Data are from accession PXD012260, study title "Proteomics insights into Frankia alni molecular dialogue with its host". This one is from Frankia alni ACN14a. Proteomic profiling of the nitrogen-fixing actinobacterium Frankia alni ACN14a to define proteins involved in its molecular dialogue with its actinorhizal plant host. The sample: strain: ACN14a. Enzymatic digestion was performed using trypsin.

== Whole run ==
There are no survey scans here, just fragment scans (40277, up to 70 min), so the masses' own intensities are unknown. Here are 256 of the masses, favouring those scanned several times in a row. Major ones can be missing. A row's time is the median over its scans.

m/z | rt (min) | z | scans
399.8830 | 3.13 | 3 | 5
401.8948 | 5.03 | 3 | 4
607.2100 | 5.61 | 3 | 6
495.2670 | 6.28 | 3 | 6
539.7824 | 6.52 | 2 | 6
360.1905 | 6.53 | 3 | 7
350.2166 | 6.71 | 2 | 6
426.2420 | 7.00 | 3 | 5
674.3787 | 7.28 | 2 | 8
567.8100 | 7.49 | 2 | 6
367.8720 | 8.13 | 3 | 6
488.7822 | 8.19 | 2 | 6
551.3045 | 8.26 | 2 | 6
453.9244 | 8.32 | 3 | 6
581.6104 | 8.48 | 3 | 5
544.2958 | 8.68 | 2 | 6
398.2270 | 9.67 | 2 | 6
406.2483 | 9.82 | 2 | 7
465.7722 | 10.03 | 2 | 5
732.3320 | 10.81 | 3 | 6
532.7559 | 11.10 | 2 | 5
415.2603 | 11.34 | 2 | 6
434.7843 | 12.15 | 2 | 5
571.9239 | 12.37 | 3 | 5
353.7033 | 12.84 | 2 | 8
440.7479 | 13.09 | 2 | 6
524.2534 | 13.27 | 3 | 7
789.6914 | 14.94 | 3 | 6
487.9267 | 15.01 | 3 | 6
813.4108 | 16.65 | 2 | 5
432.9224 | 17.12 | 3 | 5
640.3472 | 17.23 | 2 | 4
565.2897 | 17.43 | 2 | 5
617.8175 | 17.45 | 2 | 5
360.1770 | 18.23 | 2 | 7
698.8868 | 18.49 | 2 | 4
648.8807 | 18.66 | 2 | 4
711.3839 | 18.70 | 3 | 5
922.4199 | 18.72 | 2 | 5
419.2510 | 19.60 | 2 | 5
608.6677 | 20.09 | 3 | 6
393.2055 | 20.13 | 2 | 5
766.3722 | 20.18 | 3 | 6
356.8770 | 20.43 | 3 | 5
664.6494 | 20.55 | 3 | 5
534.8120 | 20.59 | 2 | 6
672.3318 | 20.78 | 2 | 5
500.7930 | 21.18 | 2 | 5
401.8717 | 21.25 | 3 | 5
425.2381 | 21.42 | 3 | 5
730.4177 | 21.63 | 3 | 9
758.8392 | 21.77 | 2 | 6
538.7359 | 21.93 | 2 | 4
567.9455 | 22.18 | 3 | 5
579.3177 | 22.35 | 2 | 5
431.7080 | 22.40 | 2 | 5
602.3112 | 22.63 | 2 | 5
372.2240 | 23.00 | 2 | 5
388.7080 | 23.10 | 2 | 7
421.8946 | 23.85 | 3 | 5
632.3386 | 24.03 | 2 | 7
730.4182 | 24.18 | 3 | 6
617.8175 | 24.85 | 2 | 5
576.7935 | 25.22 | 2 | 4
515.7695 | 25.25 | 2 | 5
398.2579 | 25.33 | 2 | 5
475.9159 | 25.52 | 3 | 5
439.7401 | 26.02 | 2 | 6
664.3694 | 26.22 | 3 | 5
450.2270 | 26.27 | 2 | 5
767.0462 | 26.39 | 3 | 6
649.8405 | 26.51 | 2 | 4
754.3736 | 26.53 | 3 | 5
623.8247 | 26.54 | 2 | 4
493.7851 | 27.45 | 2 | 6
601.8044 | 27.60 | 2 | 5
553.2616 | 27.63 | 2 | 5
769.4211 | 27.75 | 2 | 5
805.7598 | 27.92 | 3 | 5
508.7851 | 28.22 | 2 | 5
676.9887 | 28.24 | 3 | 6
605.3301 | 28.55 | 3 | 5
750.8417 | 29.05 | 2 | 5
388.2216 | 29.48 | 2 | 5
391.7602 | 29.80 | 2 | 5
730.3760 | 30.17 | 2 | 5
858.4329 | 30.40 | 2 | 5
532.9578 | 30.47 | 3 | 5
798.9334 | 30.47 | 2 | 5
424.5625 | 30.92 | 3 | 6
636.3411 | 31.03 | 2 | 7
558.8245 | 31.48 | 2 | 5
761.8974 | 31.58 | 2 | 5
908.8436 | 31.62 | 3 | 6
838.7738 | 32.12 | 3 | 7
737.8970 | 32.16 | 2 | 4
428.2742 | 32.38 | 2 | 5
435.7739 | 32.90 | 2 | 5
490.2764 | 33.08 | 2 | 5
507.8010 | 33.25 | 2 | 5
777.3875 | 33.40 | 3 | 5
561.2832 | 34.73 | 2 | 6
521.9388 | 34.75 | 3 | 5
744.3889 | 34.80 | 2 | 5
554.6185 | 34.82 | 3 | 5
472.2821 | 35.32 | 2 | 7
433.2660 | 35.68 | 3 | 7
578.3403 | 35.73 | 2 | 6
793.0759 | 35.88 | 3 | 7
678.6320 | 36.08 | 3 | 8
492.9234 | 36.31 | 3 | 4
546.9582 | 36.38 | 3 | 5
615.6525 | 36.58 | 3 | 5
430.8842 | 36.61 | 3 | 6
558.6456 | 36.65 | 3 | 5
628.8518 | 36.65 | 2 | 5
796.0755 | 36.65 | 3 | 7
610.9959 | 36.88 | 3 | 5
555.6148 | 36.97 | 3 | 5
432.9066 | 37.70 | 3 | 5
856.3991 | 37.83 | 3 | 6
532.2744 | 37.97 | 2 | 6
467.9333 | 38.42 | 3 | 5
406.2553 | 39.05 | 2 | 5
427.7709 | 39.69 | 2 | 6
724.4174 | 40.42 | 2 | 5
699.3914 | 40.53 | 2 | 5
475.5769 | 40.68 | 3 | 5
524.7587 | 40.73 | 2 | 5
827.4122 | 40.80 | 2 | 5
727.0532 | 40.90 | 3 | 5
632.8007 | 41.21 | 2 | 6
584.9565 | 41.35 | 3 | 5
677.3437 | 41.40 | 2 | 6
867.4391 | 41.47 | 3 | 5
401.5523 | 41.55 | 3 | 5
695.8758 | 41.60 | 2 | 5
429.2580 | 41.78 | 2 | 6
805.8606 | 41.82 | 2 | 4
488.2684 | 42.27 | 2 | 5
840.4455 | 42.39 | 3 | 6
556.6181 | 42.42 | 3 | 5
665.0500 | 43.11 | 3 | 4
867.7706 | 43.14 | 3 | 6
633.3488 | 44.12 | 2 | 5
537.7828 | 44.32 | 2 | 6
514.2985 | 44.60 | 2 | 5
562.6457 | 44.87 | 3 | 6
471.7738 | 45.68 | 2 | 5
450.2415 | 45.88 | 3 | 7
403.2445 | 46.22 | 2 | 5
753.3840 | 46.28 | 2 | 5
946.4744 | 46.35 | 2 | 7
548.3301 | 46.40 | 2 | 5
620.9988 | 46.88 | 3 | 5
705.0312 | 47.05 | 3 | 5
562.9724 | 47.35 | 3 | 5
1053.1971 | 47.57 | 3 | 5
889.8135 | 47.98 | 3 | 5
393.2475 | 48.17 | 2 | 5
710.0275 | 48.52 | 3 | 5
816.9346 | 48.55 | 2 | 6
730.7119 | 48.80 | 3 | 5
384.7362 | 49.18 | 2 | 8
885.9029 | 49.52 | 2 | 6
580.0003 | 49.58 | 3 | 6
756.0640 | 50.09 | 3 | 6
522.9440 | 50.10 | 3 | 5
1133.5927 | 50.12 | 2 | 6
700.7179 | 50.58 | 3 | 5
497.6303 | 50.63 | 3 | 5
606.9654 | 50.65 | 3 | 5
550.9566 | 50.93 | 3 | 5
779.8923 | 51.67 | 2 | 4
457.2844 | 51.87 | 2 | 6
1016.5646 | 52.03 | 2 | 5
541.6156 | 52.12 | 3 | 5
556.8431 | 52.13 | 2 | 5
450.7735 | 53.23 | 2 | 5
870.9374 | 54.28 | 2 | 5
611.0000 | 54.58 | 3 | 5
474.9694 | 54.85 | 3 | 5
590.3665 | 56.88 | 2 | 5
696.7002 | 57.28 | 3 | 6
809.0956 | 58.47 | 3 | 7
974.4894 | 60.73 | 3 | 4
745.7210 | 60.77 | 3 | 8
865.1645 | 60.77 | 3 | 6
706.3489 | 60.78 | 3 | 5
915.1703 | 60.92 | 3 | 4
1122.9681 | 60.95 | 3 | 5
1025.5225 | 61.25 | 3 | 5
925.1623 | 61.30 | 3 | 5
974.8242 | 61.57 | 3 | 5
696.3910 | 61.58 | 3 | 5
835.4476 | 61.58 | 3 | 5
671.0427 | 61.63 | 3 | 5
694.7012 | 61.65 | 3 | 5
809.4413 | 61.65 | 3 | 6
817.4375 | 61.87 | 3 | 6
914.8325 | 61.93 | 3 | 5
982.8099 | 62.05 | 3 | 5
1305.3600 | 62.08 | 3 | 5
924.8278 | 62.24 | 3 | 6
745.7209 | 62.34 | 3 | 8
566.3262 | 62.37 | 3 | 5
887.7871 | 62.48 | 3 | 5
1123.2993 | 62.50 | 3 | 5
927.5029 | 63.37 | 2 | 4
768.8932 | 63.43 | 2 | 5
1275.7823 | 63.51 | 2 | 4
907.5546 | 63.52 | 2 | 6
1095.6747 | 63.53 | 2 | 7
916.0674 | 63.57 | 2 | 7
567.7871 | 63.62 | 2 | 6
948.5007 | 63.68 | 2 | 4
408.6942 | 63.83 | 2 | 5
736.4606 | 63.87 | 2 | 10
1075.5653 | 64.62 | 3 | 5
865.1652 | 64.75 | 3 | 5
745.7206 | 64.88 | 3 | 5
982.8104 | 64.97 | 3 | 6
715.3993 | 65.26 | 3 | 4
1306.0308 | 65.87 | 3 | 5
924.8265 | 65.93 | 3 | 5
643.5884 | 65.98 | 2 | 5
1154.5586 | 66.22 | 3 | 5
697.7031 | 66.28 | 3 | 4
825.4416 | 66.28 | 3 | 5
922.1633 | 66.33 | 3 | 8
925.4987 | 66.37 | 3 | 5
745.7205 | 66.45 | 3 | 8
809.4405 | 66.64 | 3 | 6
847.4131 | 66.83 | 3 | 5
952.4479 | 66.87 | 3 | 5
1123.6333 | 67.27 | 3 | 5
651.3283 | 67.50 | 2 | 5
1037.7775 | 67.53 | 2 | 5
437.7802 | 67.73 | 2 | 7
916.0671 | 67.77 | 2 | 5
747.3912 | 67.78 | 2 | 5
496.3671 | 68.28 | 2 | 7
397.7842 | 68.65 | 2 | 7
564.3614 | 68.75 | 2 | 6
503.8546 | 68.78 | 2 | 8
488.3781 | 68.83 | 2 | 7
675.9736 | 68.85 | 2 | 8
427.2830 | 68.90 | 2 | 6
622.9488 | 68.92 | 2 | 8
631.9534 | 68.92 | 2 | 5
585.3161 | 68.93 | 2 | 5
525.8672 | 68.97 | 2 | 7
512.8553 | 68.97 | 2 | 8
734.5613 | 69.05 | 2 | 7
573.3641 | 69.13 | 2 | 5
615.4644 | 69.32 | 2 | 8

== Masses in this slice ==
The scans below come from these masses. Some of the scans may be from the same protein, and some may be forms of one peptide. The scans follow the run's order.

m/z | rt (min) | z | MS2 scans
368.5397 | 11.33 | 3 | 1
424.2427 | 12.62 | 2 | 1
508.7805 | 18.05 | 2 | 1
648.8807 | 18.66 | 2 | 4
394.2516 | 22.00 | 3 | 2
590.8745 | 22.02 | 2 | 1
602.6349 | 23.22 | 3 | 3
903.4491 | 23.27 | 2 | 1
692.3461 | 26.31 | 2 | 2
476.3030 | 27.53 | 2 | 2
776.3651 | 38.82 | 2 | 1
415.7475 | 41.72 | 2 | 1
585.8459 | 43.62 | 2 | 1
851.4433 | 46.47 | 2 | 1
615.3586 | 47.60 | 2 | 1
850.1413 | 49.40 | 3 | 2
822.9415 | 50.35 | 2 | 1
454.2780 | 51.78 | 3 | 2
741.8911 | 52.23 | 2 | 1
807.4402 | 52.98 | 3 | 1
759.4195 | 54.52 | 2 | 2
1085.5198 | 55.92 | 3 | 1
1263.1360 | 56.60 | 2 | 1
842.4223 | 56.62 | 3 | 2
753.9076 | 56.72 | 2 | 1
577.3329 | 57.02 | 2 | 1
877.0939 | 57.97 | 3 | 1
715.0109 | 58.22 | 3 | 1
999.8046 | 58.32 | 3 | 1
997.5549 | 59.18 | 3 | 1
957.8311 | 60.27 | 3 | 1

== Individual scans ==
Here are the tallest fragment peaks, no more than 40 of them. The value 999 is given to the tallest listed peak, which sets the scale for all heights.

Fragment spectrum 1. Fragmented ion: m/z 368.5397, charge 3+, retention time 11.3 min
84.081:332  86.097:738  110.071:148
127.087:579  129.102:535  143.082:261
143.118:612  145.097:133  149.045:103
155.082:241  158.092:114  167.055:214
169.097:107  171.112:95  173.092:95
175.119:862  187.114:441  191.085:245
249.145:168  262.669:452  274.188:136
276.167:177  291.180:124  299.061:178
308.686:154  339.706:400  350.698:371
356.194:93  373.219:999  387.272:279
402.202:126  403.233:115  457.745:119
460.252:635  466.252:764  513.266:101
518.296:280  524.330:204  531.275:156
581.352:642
Possible sequences: {"ATKETLSPTR": "99%"}
Explained peaks: 84.081 is imm. K-NH3; 86.097 is imm. L/I; 145.097 is a2; 155.082 is b2-H2O; 158.092 is y1-NH3; 173.092 is b2; 175.119 is y1; 187.114 is y3^2; 276.167 is y2; 356.194 is y3-NH3; 373.219 is y3; 460.252 is y4; 513.266 is b5-H2O; 531.275 is b5

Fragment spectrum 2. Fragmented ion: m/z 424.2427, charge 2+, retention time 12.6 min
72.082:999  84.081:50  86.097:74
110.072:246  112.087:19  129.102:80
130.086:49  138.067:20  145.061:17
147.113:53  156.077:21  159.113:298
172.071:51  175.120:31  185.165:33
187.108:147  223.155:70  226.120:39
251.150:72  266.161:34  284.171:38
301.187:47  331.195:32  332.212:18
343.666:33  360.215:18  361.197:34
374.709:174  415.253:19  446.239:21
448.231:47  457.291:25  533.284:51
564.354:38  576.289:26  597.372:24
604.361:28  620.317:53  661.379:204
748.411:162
Possible sequences: {"VSGFRPGK": "99%"}
Explained peaks: 72.082 is imm. V; 84.081 is imm. K-NH3; 112.087 is imm. R-NH3; 129.102 is y1-H2O; 130.086 is y1-NH3; 145.061 is int. SG; 147.113 is y1; 159.113 is a2; 187.108 is b2; 226.120 is b3-H2O; 301.187 is y3; 331.195 is y6^2; 361.197 is int. GFR; 374.709 is y7^2; 448.231 is int. SGFR; 457.291 is y4; 604.361 is y5; 661.379 is y6; 748.411 is y7

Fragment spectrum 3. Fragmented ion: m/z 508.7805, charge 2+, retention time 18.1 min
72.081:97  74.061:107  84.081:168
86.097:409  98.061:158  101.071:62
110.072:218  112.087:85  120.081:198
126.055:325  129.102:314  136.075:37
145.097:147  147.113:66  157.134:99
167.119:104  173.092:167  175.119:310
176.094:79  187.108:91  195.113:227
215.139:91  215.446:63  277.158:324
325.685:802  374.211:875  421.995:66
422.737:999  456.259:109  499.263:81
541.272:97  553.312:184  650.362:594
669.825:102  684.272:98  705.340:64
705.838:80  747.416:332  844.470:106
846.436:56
Possible sequences: {"ATPPPPPSPR": "99%"}
Explained peaks: 74.061 is imm. T; 112.087 is imm. R-NH3; 145.097 is a2; 167.119 is int. PP-CO; 173.092 is b2; 175.119 is y1; 195.113 is int. PP; 277.158 is y5^2; 325.685 is y6^2; 374.211 is y7^2; 422.737 is y8^2; 456.259 is y4; 553.312 is y5; 650.362 is y6; 747.416 is y7; 844.470 is y8

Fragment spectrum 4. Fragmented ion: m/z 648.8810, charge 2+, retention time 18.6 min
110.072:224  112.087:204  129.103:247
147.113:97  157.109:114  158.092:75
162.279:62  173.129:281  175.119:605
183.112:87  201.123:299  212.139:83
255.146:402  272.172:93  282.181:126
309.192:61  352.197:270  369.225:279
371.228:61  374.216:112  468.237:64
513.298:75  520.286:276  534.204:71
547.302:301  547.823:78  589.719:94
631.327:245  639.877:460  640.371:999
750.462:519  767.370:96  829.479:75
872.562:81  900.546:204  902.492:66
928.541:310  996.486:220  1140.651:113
Possible sequences: {"VSGFRPGKVPPR": "90%"}
Explained peaks: 112.087 is imm. R-NH3; 157.109 is y1-H2O; 158.092 is y1-NH3; 175.119 is y1; 255.146 is y2-NH3; 272.172 is y2; 352.197 is y3-NH3; 369.225 is y3; 513.298 is b10^2; 547.302 is b5; 639.877 is prec-H2O^2; 640.371 is prec-NH3^2; 750.462 is y7; 829.479 is b8; 900.546 is a9; 928.541 is b9

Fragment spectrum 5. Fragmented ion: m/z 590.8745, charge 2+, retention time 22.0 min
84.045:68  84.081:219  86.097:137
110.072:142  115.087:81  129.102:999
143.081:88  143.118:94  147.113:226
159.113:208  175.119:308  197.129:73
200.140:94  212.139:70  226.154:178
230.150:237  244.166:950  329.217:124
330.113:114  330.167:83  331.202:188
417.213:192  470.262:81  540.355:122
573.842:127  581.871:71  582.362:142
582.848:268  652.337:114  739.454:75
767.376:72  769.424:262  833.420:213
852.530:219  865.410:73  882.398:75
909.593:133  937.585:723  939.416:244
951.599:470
Possible sequences: {"TKVIRLPEPK": "99%"}
Explained peaks: 84.045 is imm. E-H2O; 84.081 is imm. K-NH3; 86.097 is imm. L/I; 129.102 is y1-H2O; 147.113 is y1; 212.139 is b2-H2O; 226.154 is y2-H2O; 230.150 is b2; 244.166 is y2; 329.217 is b3; 470.262 is y4; 540.355 is y9^2; 581.871 is prec-H2O^2; 582.362 is prec-NH3^2; 739.454 is y6; 852.530 is y7; 909.593 is a8; 937.585 is b8; 951.599 is y8

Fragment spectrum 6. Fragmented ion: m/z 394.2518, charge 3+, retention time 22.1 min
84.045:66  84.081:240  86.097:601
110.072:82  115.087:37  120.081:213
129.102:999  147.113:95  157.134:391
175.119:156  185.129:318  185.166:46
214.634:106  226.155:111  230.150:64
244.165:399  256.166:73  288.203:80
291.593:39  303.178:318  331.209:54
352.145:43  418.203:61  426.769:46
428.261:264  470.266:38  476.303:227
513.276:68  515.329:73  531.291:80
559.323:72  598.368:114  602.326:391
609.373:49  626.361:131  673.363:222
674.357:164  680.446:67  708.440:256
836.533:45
The same neutral mass as scan 5, in a different charge state and at about the same time. The peaks in common include scan 5's b2, y1 and y2.
Possible sequences: {"TKVIRLPEPK": "99%"}
Explained peaks: 84.045 is imm. E-H2O; 84.081 is imm. K-NH3; 86.097 is imm. L/I; 129.102 is y1-H2O; 147.113 is y1; 226.155 is y2-H2O; 230.150 is b2; 244.165 is y2; 426.769 is y7^2; 476.303 is y8^2
Apparently also in the isolation window: LAALDQR (2+, m/z 393.73): 175.119 is y1; 185.129 is b2; 256.166 is b3; 303.178 is y2; 418.203 is y3; 531.291 is y4; 602.326 is y5; 673.363 is y6

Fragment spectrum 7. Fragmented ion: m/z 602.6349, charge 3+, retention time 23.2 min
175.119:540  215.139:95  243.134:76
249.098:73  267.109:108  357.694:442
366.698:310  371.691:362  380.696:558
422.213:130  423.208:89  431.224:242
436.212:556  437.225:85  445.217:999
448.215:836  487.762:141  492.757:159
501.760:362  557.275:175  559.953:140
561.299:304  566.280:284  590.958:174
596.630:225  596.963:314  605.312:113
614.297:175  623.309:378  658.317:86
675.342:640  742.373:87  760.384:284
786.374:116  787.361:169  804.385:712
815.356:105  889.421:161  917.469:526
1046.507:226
Possible sequences: {"EHRLSHELENIGTDR": "99%"}
Explained peaks: 175.119 is y1; 215.139 is int. EL-CO; 243.134 is int. EL; 249.098 is b2-H2O; 267.109 is b2; 371.691 is b6-H2O^2; 380.696 is b6^2; 423.208 is b3; 436.212 is b7-H2O^2; 445.217 is b7^2; 448.215 is y4; 492.757 is b8-H2O^2; 501.760 is b8^2; 557.275 is b9-H2O^2; 561.299 is y5; 566.280 is b9^2; 596.630 is prec-H2O^3; 596.963 is prec-NH3^3; 605.312 is b5-H2O; 614.297 is b10-H2O^2; 658.317 is y6-NH3; 675.342 is y6; 742.373 is b6-H2O; 760.384 is b6; 786.374 is y7-H2O; 787.361 is y7-NH3; 804.385 is y7; 889.421 is b7; 917.469 is y8; 1046.507 is y9

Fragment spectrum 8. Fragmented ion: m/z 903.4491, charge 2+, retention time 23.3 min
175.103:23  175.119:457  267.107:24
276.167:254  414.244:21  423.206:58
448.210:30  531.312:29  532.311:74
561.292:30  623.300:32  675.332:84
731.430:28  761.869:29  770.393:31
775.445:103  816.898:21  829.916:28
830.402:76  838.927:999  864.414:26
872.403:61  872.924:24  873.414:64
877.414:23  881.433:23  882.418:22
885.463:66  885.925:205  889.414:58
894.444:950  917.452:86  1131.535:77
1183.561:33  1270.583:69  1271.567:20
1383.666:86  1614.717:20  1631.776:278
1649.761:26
Same neutral mass as scan 7, at another charge and at about the same time. The peaks in common include scan 7's b2, b3, b7, y1, y4, y5, y6 and y8.
Possible sequences: {"EHRLSHELENIGTDR": "99%"}
Explained peaks: 175.119 is y1; 267.107 is b2; 423.206 is b3; 448.210 is y4; 561.292 is y5; 623.300 is b10^2; 675.332 is y6; 761.869 is y13-NH3^2; 770.393 is y13^2; 829.916 is y14-H2O^2; 830.402 is y14-NH3^2; 838.927 is y14^2; 872.403 is b7-NH3; 873.414 is b7-NH3 isotope; 889.414 is b7; 894.444 is prec-H2O^2; 917.452 is y8; 1131.535 is b9; 1183.561 is y10; 1270.583 is y11; 1383.666 is y12; 1614.717 is b14-NH3; 1631.776 is b14

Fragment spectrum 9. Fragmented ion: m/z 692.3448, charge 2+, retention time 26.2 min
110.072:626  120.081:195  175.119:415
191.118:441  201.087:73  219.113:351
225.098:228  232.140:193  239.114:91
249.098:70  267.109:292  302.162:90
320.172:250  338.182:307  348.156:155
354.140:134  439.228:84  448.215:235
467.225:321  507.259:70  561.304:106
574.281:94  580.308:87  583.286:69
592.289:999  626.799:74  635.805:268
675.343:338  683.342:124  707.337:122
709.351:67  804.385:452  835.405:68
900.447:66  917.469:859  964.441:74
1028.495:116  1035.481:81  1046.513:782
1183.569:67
Compared with scan 7, the neutral mass is about 422.21 Da lighter. Shared peaks include scan 7's y1, y4, y5, y6, y7, y8 and y9. Moved by the same mass: scan 7's b6 to 338.182 (b3 here), b7 to 467.225 (b4 here).
Possible sequences: {"LSHELENIGTDR": "99%"}
Explained peaks: 110.072 is imm. H; 175.119 is y1; 225.098 is int. SH; 239.114 is int. HE-CO; 249.098 is int. HE-H2O; 267.109 is int. HE; 320.172 is b3-H2O; 338.182 is b3; 354.140 is int. SHE; 439.228 is a4; 448.215 is y4; 467.225 is b4; 561.304 is y5; 580.308 is b5; 583.286 is y10-H2O^2; 592.289 is y10^2; 626.799 is y11-H2O^2; 635.805 is y11^2; 675.343 is y6; 683.342 is prec-H2O^2; 709.351 is b6; 804.385 is y7; 900.447 is y8-NH3; 917.469 is y8; 1028.495 is y9-H2O; 1046.513 is y9; 1183.569 is y10

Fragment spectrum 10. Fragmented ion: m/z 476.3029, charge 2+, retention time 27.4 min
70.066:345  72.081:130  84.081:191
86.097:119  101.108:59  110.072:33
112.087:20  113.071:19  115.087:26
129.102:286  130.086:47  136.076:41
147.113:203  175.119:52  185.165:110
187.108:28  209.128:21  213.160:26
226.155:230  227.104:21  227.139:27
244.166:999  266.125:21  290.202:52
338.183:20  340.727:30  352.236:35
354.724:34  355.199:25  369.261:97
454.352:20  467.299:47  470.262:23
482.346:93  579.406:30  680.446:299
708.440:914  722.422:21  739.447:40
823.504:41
Compared with scan 5, the neutral mass is about 229.14 Da lighter. Shared peaks include that scan's y1, y2, y4 and y6. Moved by the same mass: that scan's b8 to 708.440 (b6 here).
Possible sequences: {"VIRLPEPK": "99%"}
Explained peaks: 70.066 is imm. P; 72.081 is imm. V; 84.081 is imm. K-NH3; 86.097 is imm. L/I; 101.108 is imm. K; 112.087 is imm. R-NH3; 129.102 is y1-H2O; 130.086 is y1-NH3; 147.113 is y1; 185.165 is a2; 213.160 is b2; 226.155 is y2-H2O; 227.104 is int. PE; 227.139 is y2-NH3; 244.166 is y2; 290.202 is b5^2; 352.236 is b3-NH3; 354.724 is b6^2; 355.199 is y3-H2O; 369.261 is b3; 454.352 is a4; 467.299 is prec-H2O^2; 470.262 is y4; 482.346 is b4; 680.446 is a6; 708.440 is b6; 722.422 is y6-NH3; 739.447 is y6

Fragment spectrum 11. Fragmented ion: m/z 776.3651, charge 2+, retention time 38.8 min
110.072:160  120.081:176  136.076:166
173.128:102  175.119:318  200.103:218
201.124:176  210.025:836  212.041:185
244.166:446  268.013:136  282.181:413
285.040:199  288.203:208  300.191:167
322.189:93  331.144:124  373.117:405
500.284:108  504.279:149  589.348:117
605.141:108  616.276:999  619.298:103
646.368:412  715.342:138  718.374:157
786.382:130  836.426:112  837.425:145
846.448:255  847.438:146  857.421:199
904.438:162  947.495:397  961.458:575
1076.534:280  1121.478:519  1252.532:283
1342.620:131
Possible sequences: {"GAAFGYQAAVPC(cam)DPK": "90%"}
Explained peaks: 120.081 is imm. F; 136.076 is imm. Y; 200.103 is b3; 244.166 is y2; 373.117 is int. PC(cam)D; 616.276 is y5; 715.342 is y6; 786.382 is y7; 857.421 is y8
Apparently also in the isolation window: LSVMC(cam)GGEVDTVER (2+, m/z 776.36): 175.119 is y1; 201.124 is b2; 300.191 is b3; 504.279 is y4; 718.374 is y6; 904.438 is y8; 961.458 is y9; 1252.532 is y11

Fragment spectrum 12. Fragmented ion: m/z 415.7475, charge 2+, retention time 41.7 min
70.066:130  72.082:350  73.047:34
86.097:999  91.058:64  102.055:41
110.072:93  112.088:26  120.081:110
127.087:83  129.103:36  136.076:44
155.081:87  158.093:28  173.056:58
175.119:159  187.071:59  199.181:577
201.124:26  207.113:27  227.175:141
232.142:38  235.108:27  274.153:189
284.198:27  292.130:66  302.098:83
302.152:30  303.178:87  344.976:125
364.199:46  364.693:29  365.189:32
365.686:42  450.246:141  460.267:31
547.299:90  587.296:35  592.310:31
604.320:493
Possible sequences: {"LLGPFAGR": "99%"}
Explained peaks: 70.066 is imm. P; 86.097 is imm. L/I; 112.088 is imm. R-NH3; 120.081 is imm. F; 127.087 is int. GP-CO; 155.081 is int. GP; 158.093 is y1-NH3; 175.119 is y1; 199.181 is a2; 227.175 is b2; 232.142 is y2; 274.153 is y5^2; 284.198 is b3; 302.152 is int. GPF; 303.178 is y3; 450.246 is y4; 547.299 is y5; 587.296 is y6-NH3; 604.320 is y6

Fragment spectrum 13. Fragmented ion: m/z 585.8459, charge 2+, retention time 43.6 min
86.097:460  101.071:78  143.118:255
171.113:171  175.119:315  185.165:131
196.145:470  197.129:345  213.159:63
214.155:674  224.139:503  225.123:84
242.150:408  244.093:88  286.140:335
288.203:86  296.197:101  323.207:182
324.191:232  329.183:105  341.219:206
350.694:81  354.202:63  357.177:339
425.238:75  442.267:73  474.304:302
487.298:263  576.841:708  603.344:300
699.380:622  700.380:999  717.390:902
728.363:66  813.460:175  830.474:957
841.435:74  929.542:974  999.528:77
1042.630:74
Possible sequences: {"QLVLNESVIR": "99%"}
Explained peaks: 86.097 is imm. L/I; 101.071 is a1; 175.119 is y1; 185.165 is int. LV-CO; 213.159 is int. LV; 214.155 is a2; 224.139 is b2-H2O; 225.123 is b2-NH3; 242.150 is b2; 244.093 is int. NE; 288.203 is y2; 323.207 is b3-H2O; 324.191 is b3-NH3; 341.219 is b3; 357.177 is int. LNE; 474.304 is y4; 576.841 is prec-H2O^2; 603.344 is y5; 699.380 is y6-H2O; 717.390 is y6; 830.474 is y7; 929.542 is y8; 1042.630 is y9

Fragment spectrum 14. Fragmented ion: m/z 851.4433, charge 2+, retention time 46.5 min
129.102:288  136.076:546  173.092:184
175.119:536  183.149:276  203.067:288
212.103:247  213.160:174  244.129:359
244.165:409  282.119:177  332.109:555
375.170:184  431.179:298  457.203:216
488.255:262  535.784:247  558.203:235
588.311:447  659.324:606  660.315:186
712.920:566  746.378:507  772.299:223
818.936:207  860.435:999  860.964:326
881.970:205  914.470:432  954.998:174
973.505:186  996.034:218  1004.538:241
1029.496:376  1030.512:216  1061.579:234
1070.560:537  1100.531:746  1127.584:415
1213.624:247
Possible sequences: none found

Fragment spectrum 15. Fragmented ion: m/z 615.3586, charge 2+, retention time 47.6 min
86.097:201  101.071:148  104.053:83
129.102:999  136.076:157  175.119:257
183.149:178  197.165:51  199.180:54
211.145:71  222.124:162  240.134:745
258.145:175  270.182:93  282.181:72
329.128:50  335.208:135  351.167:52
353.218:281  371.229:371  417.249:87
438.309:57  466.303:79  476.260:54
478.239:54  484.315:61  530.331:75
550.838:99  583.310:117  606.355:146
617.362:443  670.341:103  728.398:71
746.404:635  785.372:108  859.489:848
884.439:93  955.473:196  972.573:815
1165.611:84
Possible sequences: {"EKLLESLLER": "99%"}
Explained peaks: 86.097 is imm. L/I; 175.119 is y1; 240.134 is b2-H2O; 258.145 is b2; 353.218 is b3-H2O; 371.229 is b3; 417.249 is y3; 466.303 is b4-H2O; 484.315 is b4; 530.331 is y4; 550.838 is y9^2; 606.355 is prec-H2O^2; 617.362 is y5; 728.398 is y6-H2O; 746.404 is y6; 859.489 is y7; 972.573 is y8

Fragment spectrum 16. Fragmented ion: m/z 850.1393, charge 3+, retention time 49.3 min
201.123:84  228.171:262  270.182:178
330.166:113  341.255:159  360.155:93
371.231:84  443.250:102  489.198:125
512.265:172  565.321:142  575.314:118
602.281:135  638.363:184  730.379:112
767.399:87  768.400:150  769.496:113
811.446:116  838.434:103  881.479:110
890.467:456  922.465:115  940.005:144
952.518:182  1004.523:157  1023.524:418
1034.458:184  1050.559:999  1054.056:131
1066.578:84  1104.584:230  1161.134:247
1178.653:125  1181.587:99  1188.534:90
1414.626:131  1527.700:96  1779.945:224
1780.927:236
Possible sequences: {"VKLTVEVPFDELKPSLDATYRK": "90%"}
Explained peaks: 201.123 is int. TV; 228.171 is b2; 330.166 is int. TVE; 341.255 is b3; 360.155 is int. PFD; 371.231 is int. ELK; 443.250 is int. LTVE; 489.198 is int. PFDE; 602.281 is int. PFDEL; 638.363 is y5; 730.379 is int. PFDELK; 768.400 is y13^2; 890.467 is y15^2; 940.005 is y16^2; 1004.523 is y17^2; 1050.559 is y9; 1054.056 is y18^2; 1104.584 is y19^2; 1161.134 is y20^2; 1178.653 is y10; 1779.945 is y15

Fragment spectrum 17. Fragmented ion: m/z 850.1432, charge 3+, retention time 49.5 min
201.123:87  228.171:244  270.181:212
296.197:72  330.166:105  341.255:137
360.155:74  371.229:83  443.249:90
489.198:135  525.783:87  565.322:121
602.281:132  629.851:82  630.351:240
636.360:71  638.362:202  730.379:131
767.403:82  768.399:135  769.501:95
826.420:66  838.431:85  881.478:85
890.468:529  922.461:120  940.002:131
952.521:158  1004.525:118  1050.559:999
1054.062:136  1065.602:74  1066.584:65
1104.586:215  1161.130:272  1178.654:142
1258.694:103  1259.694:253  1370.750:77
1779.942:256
The same precursor as scan 16 and at about the same time. Shared peaks include scan 16's y10, y15, y15^2, y16^2, y17^2, y18^2, y19^2 and y20^2.
Possible sequences: {"VKLTVEVPFDELKPSLDATYRK": "90%"}
Explained peaks: 201.123 is int. TV; 228.171 is b2; 330.166 is int. TVE; 341.255 is b3; 360.155 is int. PFD; 371.229 is int. ELK; 443.249 is int. LTVE; 489.198 is int. PFDE; 525.783 is y9^2; 602.281 is int. PFDEL; 638.362 is y5; 730.379 is int. PFDELK; 890.468 is y15^2; 940.002 is y16^2; 1004.525 is y17^2; 1050.559 is y9; 1054.062 is y18^2; 1104.586 is y19^2; 1161.130 is y20^2; 1178.654 is y10; 1370.750 is b12; 1779.942 is y15

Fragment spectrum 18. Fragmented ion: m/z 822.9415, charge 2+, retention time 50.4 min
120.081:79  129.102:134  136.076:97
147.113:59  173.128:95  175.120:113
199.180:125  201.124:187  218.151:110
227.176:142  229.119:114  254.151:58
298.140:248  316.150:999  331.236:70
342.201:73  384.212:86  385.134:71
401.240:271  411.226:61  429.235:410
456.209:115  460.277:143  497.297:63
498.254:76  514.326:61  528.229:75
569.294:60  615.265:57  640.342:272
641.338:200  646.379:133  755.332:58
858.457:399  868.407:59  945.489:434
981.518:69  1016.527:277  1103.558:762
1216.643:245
Possible sequences: {"ISDLLSASPDSVEIAK": "99%"}
Explained peaks: 129.102 is y1-H2O; 147.113 is y1; 173.128 is a2; 199.180 is int. LL-CO; 201.124 is b2; 218.151 is y2; 227.176 is int. LL; 229.119 is int. DL; 298.140 is b3-H2O; 316.150 is b3; 331.236 is y3; 342.201 is int. DLL; 401.240 is a4; 411.226 is b4-H2O; 429.235 is b4; 460.277 is y4; 528.229 is int. PDSVE; 646.379 is y6; 858.457 is y8; 945.489 is y9; 1016.527 is y10; 1103.558 is y11; 1216.643 is y12

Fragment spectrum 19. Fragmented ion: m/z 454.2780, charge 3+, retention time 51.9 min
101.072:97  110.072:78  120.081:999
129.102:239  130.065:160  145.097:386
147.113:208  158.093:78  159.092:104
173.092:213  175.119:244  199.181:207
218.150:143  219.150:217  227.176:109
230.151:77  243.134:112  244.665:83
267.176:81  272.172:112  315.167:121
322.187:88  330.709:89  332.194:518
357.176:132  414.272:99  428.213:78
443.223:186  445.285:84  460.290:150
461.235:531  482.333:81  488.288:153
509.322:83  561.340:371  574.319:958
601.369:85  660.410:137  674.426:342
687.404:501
Possible sequences: {"TKALFLLLENAK": "99%"}
Explained peaks: 120.081 is imm. F; 129.102 is y1-H2O; 147.113 is y1; 199.181 is int. LL-CO; 218.150 is y2; 227.176 is int. LL; 230.151 is b2; 243.134 is int. LE; 272.172 is b5-H2O^2; 315.167 is y3-NH3; 332.194 is y3; 357.176 is int. LEN; 414.272 is b4; 428.213 is int. LENA; 443.223 is y4-H2O; 445.285 is int. ALFL; 460.290 is int. KALF; 461.235 is y4; 561.340 is b5; 574.319 is y5; 674.426 is b6; 687.404 is y6

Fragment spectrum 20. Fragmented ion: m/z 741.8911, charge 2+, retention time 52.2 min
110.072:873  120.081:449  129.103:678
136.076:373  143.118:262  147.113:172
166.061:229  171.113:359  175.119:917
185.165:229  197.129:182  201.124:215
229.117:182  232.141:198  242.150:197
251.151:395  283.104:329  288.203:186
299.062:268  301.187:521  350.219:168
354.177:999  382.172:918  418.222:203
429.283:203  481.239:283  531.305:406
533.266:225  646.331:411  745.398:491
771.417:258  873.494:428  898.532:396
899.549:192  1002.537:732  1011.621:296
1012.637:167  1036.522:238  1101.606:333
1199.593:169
Possible sequences: {"(pyro)-QGGGVVEKVDIWGR": "99%"}
Explained peaks: 175.119 is y1; 232.141 is y2; 283.104 is b4; 354.177 is a5; 382.172 is b5; 418.222 is y3; 481.239 is b6; 531.305 is y4; 646.331 is y5; 745.398 is y6; 873.494 is y7; 1002.537 is y8; 1101.606 is y9

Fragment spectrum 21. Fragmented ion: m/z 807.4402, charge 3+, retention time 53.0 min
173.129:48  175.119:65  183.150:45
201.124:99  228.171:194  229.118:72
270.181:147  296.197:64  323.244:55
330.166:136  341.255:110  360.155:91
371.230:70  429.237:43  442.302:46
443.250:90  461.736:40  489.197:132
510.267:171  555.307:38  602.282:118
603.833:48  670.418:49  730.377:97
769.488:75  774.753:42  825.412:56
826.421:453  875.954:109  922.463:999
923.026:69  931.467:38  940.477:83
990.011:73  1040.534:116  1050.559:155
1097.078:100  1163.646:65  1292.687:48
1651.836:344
Relative to scan 16, this peptide measures about 128.10 Da lighter. Shared peaks include that scan's b2 and b3. Moved by the same mass, divided by the ion's charge: scan 16's y5 to 510.267 (y4 here), y9 to 922.463 (y8 here), y10 to 1050.559 (y9 here), y15 to 1651.836 (y14 here), y15^2 to 826.421 (y14^2 here).
Possible sequences: {"VKLTVEVPFDELKPSLDATYR": "99%"}
Explained peaks: 173.129 is int. TV-CO; 175.119 is y1; 201.124 is int. TV; 228.171 is b2; 229.118 is int. VE; 323.244 is b3-H2O; 330.166 is int. TVE; 341.255 is b3; 360.155 is int. PFD; 371.230 is int. ELK; 429.237 is int. TVEV; 442.302 is b4; 443.250 is int. LTVE; 461.736 is y8^2; 489.197 is int. PFDE; 510.267 is y4; 602.282 is int. PFDEL; 670.418 is b6; 730.377 is int. PFDELK; 769.488 is b7; 825.412 is y7; 826.421 is y14^2; 875.954 is y15^2; 922.463 is y8; 931.467 is y16-H2O^2; 940.477 is y16^2; 990.011 is y17^2; 1040.534 is y18^2; 1050.559 is y9; 1097.078 is y19^2; 1163.646 is y10; 1292.687 is y11; 1651.836 is y14

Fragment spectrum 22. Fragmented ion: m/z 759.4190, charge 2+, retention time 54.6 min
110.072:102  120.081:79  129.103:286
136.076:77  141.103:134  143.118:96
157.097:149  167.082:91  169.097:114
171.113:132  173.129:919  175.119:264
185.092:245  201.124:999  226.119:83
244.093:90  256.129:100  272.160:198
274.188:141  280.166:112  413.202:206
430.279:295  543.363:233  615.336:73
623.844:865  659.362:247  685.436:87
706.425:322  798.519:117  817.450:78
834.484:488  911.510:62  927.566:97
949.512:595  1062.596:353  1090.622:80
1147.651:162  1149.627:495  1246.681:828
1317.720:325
Possible sequences: {"TVAPSLDQYLGVVR": "99%"}
Explained peaks: 129.103 is int. GV-CO; 136.076 is imm. Y; 141.103 is int. AP-CO; 143.118 is int. VA-CO; 157.097 is int. GV; 167.082 is int. PS-H2O; 169.097 is int. AP; 171.113 is int. VA; 173.129 is a2; 175.119 is y1; 185.092 is int. PS; 201.124 is b2; 244.093 is int. DQ; 256.129 is int. APS; 272.160 is b3; 274.188 is y2; 413.202 is int. PSLD; 430.279 is y4; 543.363 is y5; 615.336 is y11-NH3^2; 623.844 is y11^2; 659.362 is y12^2; 706.425 is y6; 834.484 is y7; 949.512 is y8; 1062.596 is y9; 1149.627 is y10; 1246.681 is y11; 1317.720 is y12

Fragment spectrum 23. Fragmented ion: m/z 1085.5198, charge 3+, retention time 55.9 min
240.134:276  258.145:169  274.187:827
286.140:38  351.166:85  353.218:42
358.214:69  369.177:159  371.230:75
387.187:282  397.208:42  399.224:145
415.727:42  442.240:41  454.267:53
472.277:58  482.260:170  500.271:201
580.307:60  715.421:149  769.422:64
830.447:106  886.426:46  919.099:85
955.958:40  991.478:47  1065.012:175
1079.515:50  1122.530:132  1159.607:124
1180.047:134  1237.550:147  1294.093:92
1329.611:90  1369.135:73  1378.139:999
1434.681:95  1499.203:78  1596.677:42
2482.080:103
Possible sequences: {"EKELPALDDDFATTASEFDTLDDLRGDVR": "99%"}
Explained peaks: 240.134 is b2-H2O; 258.145 is b2; 274.187 is y2; 353.218 is int. KEL-H2O; 358.214 is y6^2; 369.177 is b3-H2O; 371.230 is int. KEL; 387.187 is b3; 397.208 is int. PALD; 415.727 is y7^2; 442.240 is int. DLRG; 472.277 is a4; 482.260 is b4-H2O; 500.271 is b4; 580.307 is y10^2; 715.421 is y6; 830.447 is y7; 955.958 is y17^2; 991.478 is y18^2; 1065.012 is y19^2; 1079.515 is prec-H2O^3; 1122.530 is y20^2; 1159.607 is y10; 1180.047 is y21^2; 1237.550 is y22^2; 1294.093 is y23^2; 1329.611 is y24^2; 1369.135 is y25-H2O^2; 1378.139 is y25^2; 1434.681 is y26^2; 1499.203 is y27^2

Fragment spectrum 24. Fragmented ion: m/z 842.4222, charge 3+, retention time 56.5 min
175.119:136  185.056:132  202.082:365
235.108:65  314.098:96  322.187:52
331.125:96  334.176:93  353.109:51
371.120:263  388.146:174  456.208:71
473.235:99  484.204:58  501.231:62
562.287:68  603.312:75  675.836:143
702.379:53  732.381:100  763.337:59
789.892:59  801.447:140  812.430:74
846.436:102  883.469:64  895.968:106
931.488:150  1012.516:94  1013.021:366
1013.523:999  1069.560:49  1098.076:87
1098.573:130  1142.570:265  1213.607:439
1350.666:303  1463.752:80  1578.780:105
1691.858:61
Possible sequences: {"SNEGIYAVIDLHAEPDVVAELDR": "99%"}
Explained peaks: 175.119 is y1; 185.056 is b2-NH3; 202.082 is b2; 235.108 is int. YA; 314.098 is b3-NH3; 322.187 is int. LHA; 331.125 is b3; 334.176 is int. GIY; 371.120 is b4-NH3; 388.146 is b4; 473.235 is a5; 484.204 is b5-NH3; 501.231 is b5; 603.312 is y5; 675.836 is y12^2; 702.379 is y6; 732.381 is y13^2; 789.892 is y14^2; 801.447 is y7; 846.436 is y15^2; 895.968 is y16^2; 931.488 is y17^2; 1013.021 is y18^2; 1013.523 is y9; 1069.560 is y19^2; 1098.076 is y20^2; 1098.573 is y20^2 isotope; 1142.570 is y10; 1213.607 is y11; 1350.666 is y12; 1463.752 is y13; 1578.780 is y14; 1691.858 is y15

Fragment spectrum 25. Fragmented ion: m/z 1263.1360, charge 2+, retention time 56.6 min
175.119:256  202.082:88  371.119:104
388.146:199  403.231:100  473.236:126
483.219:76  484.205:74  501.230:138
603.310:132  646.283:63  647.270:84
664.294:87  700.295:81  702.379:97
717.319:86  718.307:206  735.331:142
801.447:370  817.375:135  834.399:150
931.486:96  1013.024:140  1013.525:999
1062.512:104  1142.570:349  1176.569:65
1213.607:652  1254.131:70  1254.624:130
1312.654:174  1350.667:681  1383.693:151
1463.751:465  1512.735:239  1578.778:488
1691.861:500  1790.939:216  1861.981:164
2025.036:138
The same neutral mass as scan 24, at another charge and at about the same time. Recurring here: that scan's y10, y11, y12, y13, y14, y15, y17^2 and y18^2.
Possible sequences: {"SNEGIYAVIDLHAEPDVVAELDR": "99%"}
Explained peaks: 175.119 is y1; 202.082 is b2; 371.119 is b4-NH3; 388.146 is b4; 403.231 is y3; 473.236 is a5; 483.219 is b5-H2O; 484.205 is b5-NH3; 501.230 is b5; 603.310 is y5; 646.283 is b6-H2O; 647.270 is b6-NH3; 664.294 is b6; 702.379 is y6; 717.319 is b7-H2O; 718.307 is b7-NH3; 735.331 is b7; 801.447 is y7; 817.375 is b8-NH3; 834.399 is b8; 931.486 is y17^2; 1013.024 is y18^2; 1013.525 is y9; 1062.512 is b10; 1142.570 is y10; 1213.607 is y11; 1254.131 is prec-H2O^2; 1254.624 is prec-NH3^2; 1312.654 is b12; 1350.667 is y12; 1383.693 is b13; 1463.751 is y13; 1512.735 is b14; 1578.778 is y14; 1691.861 is y15; 1790.939 is y16; 1861.981 is y17; 2025.036 is y18

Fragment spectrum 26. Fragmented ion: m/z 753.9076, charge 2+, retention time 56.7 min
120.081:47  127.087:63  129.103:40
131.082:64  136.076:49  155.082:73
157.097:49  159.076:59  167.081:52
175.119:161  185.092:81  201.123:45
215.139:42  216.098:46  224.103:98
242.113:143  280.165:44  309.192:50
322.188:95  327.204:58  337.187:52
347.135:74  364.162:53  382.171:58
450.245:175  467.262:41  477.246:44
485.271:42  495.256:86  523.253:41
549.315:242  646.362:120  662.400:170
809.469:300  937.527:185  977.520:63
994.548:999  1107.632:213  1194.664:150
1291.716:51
Possible sequences: {"SAGPSLGQFIVQFR": "99%"}
Explained peaks: 120.081 is imm. F; 127.087 is int. GP-CO; 131.082 is a2; 155.082 is int. GP; 157.097 is int. PS-CO; 159.076 is b2; 167.081 is int. PS-H2O; 175.119 is y1; 185.092 is int. PS; 201.123 is int. SL; 216.098 is b3; 224.103 is int. GPS-H2O; 242.113 is int. GPS; 322.188 is y2; 382.171 is b5-H2O; 450.245 is y3; 495.256 is b6-H2O; 549.315 is y4; 646.362 is y11^2; 662.400 is y5; 809.469 is y6; 937.527 is y7; 977.520 is y8-NH3; 994.548 is y8; 1107.632 is y9; 1194.664 is y10; 1291.716 is y11

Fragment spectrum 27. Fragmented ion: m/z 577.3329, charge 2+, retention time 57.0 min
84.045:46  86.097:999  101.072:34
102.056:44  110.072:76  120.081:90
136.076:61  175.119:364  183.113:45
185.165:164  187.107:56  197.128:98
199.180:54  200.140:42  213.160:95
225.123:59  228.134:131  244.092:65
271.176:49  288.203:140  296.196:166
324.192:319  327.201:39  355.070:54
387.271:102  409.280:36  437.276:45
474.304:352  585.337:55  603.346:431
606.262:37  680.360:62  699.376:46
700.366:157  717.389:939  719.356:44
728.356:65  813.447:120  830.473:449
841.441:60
Against scan 13, this peptide measures about 17.03 Da lighter. Shared peaks include that scan's y1, y2, y4, y5, y6 and y7. Moved by the same mass: scan 13's b2 to 225.123, b3 to 324.192.
Possible sequences: {"(pyro)-QLVLNESVIR": "99%"}
Explained peaks: 84.045 is a1; 86.097 is imm. L/I; 101.072 is imm. Q; 102.056 is imm. E; 175.119 is y1; 185.165 is int. LV-CO; 187.107 is int. SV; 197.128 is a2; 200.140 is int. LN-CO; 213.160 is int. LV; 225.123 is b2; 228.134 is int. LN; 244.092 is int. NE; 271.176 is y2-NH3; 288.203 is y2; 296.196 is a3; 324.192 is b3; 327.201 is int. VLN; 387.271 is y3; 409.280 is a4; 437.276 is b4; 474.304 is y4; 585.337 is y5-H2O; 603.346 is y5; 680.360 is b6; 699.376 is y6-H2O; 700.366 is y6-NH3; 717.389 is y6; 813.447 is y7-NH3; 830.473 is y7

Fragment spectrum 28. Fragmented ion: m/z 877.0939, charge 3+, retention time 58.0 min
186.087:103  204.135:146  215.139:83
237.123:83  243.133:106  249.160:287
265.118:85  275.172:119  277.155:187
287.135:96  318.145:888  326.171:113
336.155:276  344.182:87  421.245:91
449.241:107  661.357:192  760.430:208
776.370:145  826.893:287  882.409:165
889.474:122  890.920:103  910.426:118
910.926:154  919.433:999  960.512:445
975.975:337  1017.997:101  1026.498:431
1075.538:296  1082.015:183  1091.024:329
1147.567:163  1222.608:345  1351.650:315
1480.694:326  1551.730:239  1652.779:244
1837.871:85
Possible sequences: {"ATYLETLGQTAEEFDAEVRETAGK": "99%"}
Explained peaks: 186.087 is int. GQ; 204.135 is y2; 215.139 is int. TL; 237.123 is int. TY-CO; 243.133 is int. LE; 249.160 is int. YL-CO; 265.118 is int. TY; 275.172 is y3; 277.155 is int. YL; 287.135 is int. GQT; 318.145 is b3-H2O; 326.171 is int. LET-H2O; 336.155 is b3; 344.182 is int. LET; 421.245 is a4; 449.241 is b4; 661.357 is y6; 760.430 is y7; 776.370 is y14^2; 826.893 is y15^2; 882.409 is y16-NH3^2; 889.474 is y8; 890.920 is y16^2; 910.426 is y17-H2O^2; 910.926 is y17-NH3^2; 919.433 is y17^2; 960.512 is y9; 975.975 is y18^2; 1026.498 is y19^2; 1075.538 is y10; 1082.015 is y20-H2O^2; 1091.024 is y20^2; 1147.567 is y21^2; 1222.608 is y11; 1351.650 is y12; 1480.694 is y13; 1551.730 is y14; 1652.779 is y15; 1837.871 is y17

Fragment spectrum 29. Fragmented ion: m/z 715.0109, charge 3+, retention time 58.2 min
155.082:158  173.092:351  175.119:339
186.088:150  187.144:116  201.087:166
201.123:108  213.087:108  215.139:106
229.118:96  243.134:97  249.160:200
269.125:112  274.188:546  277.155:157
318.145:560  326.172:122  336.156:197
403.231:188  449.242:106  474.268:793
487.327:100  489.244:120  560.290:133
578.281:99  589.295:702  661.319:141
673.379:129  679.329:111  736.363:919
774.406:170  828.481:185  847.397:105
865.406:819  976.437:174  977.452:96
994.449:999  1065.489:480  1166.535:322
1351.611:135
Against scan 28, this peptide measures about 486.25 Da lighter. The peaks in common include that scan's b3 and b4. Shifted by that mass: that scan's y7 to 274.188 (y2 here), y8 to 403.231 (y3 here), y9 to 474.268 (y4 here), y10 to 589.295 (y5 here), y11 to 736.363 (y6 here).
Possible sequences: {"ATYLETLGQTAEEFDAEVR": "99%"}
Explained peaks: 155.082 is b2-H2O; 173.092 is b2; 175.119 is y1; 186.088 is int. GQ; 187.144 is int. TL-CO; 201.087 is int. AE; 201.123 is int. EV-CO; 215.139 is int. TL; 229.118 is int. EV; 243.134 is int. LE; 249.160 is int. YL-CO; 274.188 is y2; 277.155 is int. YL; 318.145 is b3-H2O; 336.156 is b3; 403.231 is y3; 449.242 is b4; 474.268 is y4; 578.281 is b5; 589.295 is y5; 661.319 is b6-H2O; 679.329 is b6; 736.363 is y6; 774.406 is b7-H2O; 847.397 is y7-H2O; 865.406 is y7; 976.437 is y8-H2O; 977.452 is y17-NH3^2; 994.449 is y8; 1065.489 is y9; 1166.535 is y10; 1351.611 is y12

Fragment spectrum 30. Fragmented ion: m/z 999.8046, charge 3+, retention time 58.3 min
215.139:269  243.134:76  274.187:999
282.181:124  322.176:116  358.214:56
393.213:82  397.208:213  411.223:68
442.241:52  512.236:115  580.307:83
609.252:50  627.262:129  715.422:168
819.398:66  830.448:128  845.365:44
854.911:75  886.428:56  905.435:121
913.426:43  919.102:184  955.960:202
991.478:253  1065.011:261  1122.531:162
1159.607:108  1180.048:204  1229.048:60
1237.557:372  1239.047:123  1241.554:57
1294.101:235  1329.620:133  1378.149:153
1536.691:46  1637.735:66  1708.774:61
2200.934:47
Relative to scan 23, this peptide measures about 257.15 Da lighter. The peaks in common include scan 23's y18^2, y19^2, y20^2, y21^2, y22^2, y23^2, y24^2 and y25^2.
Possible sequences: {"ELPALDDDFATTASEFDTLDDLRGDVR": "99%"}
Explained peaks: 215.139 is a2; 243.134 is b2; 274.187 is y2; 282.181 is int. LPA; 322.176 is b3-H2O; 358.214 is y6^2; 393.213 is b4-H2O; 397.208 is int. PALD; 411.223 is b4; 442.241 is int. DLRG; 512.236 is int. PALDD; 580.307 is y10^2; 627.262 is int. PALDDD; 715.422 is y6; 819.398 is y14^2; 830.448 is y7; 854.911 is y15^2; 905.435 is y16^2; 919.102 is y25^3; 955.960 is y17^2; 991.478 is y18^2; 1065.011 is y19^2; 1122.531 is y20^2; 1159.607 is y10; 1180.048 is y21^2; 1229.048 is y22-NH3^2; 1237.557 is y22^2; 1294.101 is y23^2; 1329.620 is y24^2; 1378.149 is y25^2

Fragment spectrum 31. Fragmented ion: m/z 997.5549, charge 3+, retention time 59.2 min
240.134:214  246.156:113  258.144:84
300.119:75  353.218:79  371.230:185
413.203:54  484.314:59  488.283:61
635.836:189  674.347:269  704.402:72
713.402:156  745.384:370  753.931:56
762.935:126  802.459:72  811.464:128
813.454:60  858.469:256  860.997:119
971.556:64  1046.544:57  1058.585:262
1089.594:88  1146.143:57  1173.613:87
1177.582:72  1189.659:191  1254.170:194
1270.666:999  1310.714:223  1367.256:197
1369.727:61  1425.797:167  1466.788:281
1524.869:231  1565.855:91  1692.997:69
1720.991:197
Relative to scan 15, the neutral mass is about 1760.94 Da heavier. Shared peaks include that scan's b2, b3 and b4.
Possible sequences: {"EKLLESLLERVDVPVPDSLLAGEIEAR": "99%"}
Explained peaks: 240.134 is b2-H2O; 246.156 is y2; 258.144 is b2; 300.119 is int. PDS; 353.218 is b3-H2O; 371.230 is b3; 413.203 is int. PDSL; 484.314 is b4; 488.283 is y4; 635.836 is y12^2; 674.347 is y6; 704.402 is b12-H2O^2; 713.402 is b12^2; 745.384 is y7; 753.931 is b13-H2O^2; 762.935 is b13^2; 802.459 is b14-H2O^2; 811.464 is b14^2; 858.469 is y8; 860.997 is b15^2; 971.556 is y9; 1058.585 is y10; 1089.594 is y20^2; 1146.143 is y21^2; 1173.613 is y11; 1189.659 is y22^2; 1254.170 is y23^2; 1270.666 is y12; 1310.714 is y24^2; 1367.256 is y25^2; 1369.727 is y13; 1425.797 is b12; 1466.788 is y14; 1524.869 is b13; 1565.855 is y15; 1692.997 is a15; 1720.991 is b15

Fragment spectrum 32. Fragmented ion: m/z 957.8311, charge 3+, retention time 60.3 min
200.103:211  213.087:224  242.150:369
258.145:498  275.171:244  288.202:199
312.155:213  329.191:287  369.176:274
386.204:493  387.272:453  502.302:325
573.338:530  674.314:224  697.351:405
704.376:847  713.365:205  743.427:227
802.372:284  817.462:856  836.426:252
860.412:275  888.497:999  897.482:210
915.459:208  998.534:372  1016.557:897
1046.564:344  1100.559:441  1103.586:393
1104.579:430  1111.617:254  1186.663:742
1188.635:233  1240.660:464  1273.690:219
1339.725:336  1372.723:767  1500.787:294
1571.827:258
Possible sequences: {"SGLQPDVYAQQLAQGEGLQALMADVLR": "99%"}
Explained peaks: 200.103 is int. AQ; 213.087 is int. PD; 242.150 is int. LQ; 258.145 is b3; 288.202 is y2; 312.155 is int. PDV; 369.176 is b4-NH3; 386.204 is b4; 387.272 is y3; 502.302 is y4; 573.338 is y5; 674.314 is int. PDVYAQ; 697.351 is b7; 704.376 is y6; 817.462 is y7; 860.412 is b8; 888.497 is y8; 1016.557 is y9; 1186.663 is y11; 1372.723 is y13; 1500.787 is y14; 1571.827 is y15

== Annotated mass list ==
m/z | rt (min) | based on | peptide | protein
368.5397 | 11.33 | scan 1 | ATKETLSPTR | tig
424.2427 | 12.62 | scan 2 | VSGFRPGK | tig
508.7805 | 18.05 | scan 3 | ATPPPPPSPR | ATP-binding protein (Partial match) (Q0RUM1)
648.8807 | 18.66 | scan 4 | VSGFRPGKVPPR | tig
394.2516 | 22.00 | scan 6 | TKVIRLPEPK | rpsF
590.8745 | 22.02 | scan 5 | TKVIRLPEPK | rpsF
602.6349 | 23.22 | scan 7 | EHRLSHELENIGTDR | tig
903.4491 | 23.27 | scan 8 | EHRLSHELENIGTDR | tig
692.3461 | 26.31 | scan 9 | LSHELENIGTDR | tig
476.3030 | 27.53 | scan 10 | VIRLPEPK | rpsF
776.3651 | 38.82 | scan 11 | GAAFGYQAAVPC(cam)DPK | ATP-binding protein (Partial match) (Q0RUM1)
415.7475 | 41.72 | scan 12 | LLGPFAGR | ATP-binding protein (Partial match) (Q0RUM1)
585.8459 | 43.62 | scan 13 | QLVLNESVIR | rpsF
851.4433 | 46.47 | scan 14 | unknown | -
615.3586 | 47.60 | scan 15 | EKLLESLLER | tig
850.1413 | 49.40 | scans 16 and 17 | VKLTVEVPFDELKPSLDATYRK | tig
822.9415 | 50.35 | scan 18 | ISDLLSASPDSVEIAK | ATP-binding protein (Partial match) (Q0RUM1)
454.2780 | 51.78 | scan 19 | TKALFLLLENAK | tig
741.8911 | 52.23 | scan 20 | (pyro)-QGGGVVEKVDIWGR | rpsF
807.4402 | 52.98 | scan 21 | VKLTVEVPFDELKPSLDATYR | tig
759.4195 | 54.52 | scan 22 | TVAPSLDQYLGVVR | rpsF
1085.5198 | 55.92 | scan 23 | EKELPALDDDFATTASEFDTLDDLRGDVR | tig
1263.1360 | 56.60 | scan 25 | SNEGIYAVIDLHAEPDVVAELDR | rpsF
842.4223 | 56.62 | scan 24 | SNEGIYAVIDLHAEPDVVAELDR | rpsF
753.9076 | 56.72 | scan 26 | SAGPSLGQFIVQFR | Uncharacterized protein (Q0RHT5)
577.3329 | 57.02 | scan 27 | (pyro)-QLVLNESVIR | rpsF
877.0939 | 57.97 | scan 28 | ATYLETLGQTAEEFDAEVRETAGK | tig
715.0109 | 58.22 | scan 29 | ATYLETLGQTAEEFDAEVR | tig
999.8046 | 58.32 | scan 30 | ELPALDDDFATTASEFDTLDDLRGDVR | tig
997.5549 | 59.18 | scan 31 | EKLLESLLERVDVPVPDSLLAGEIEAR | tig
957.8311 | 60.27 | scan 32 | SGLQPDVYAQQLAQGEGLQALMADVLR | tig

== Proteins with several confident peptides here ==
- Scans 1, 2, 4, 7, 8, 9, 15, 16, 17, 19, 21, 23, 28, 29, 30, 31 and 32: 15 peptides of Trigger factor (tig, Q0RPH4). These scans cover residues 3-34, 41-52, 239-267, 284-349 and 384-422 of its 493 residues.
- Scans 3, 11, 12 and 18: 4 peptides of ATP-binding protein (Partial match) (FRAAL0035, Q0RUM1). These scans cover residues 131-140, 173-180, 265-279 and 518-533 of its 674 residues.
- Scans 5, 6, 10, 13, 20, 22, 24, 25 and 27: 6 peptides of Small ribosomal subunit protein bS6 (rpsF, Q0RAR4). These scans cover residues 11-38 and 48-90 of its 100 residues.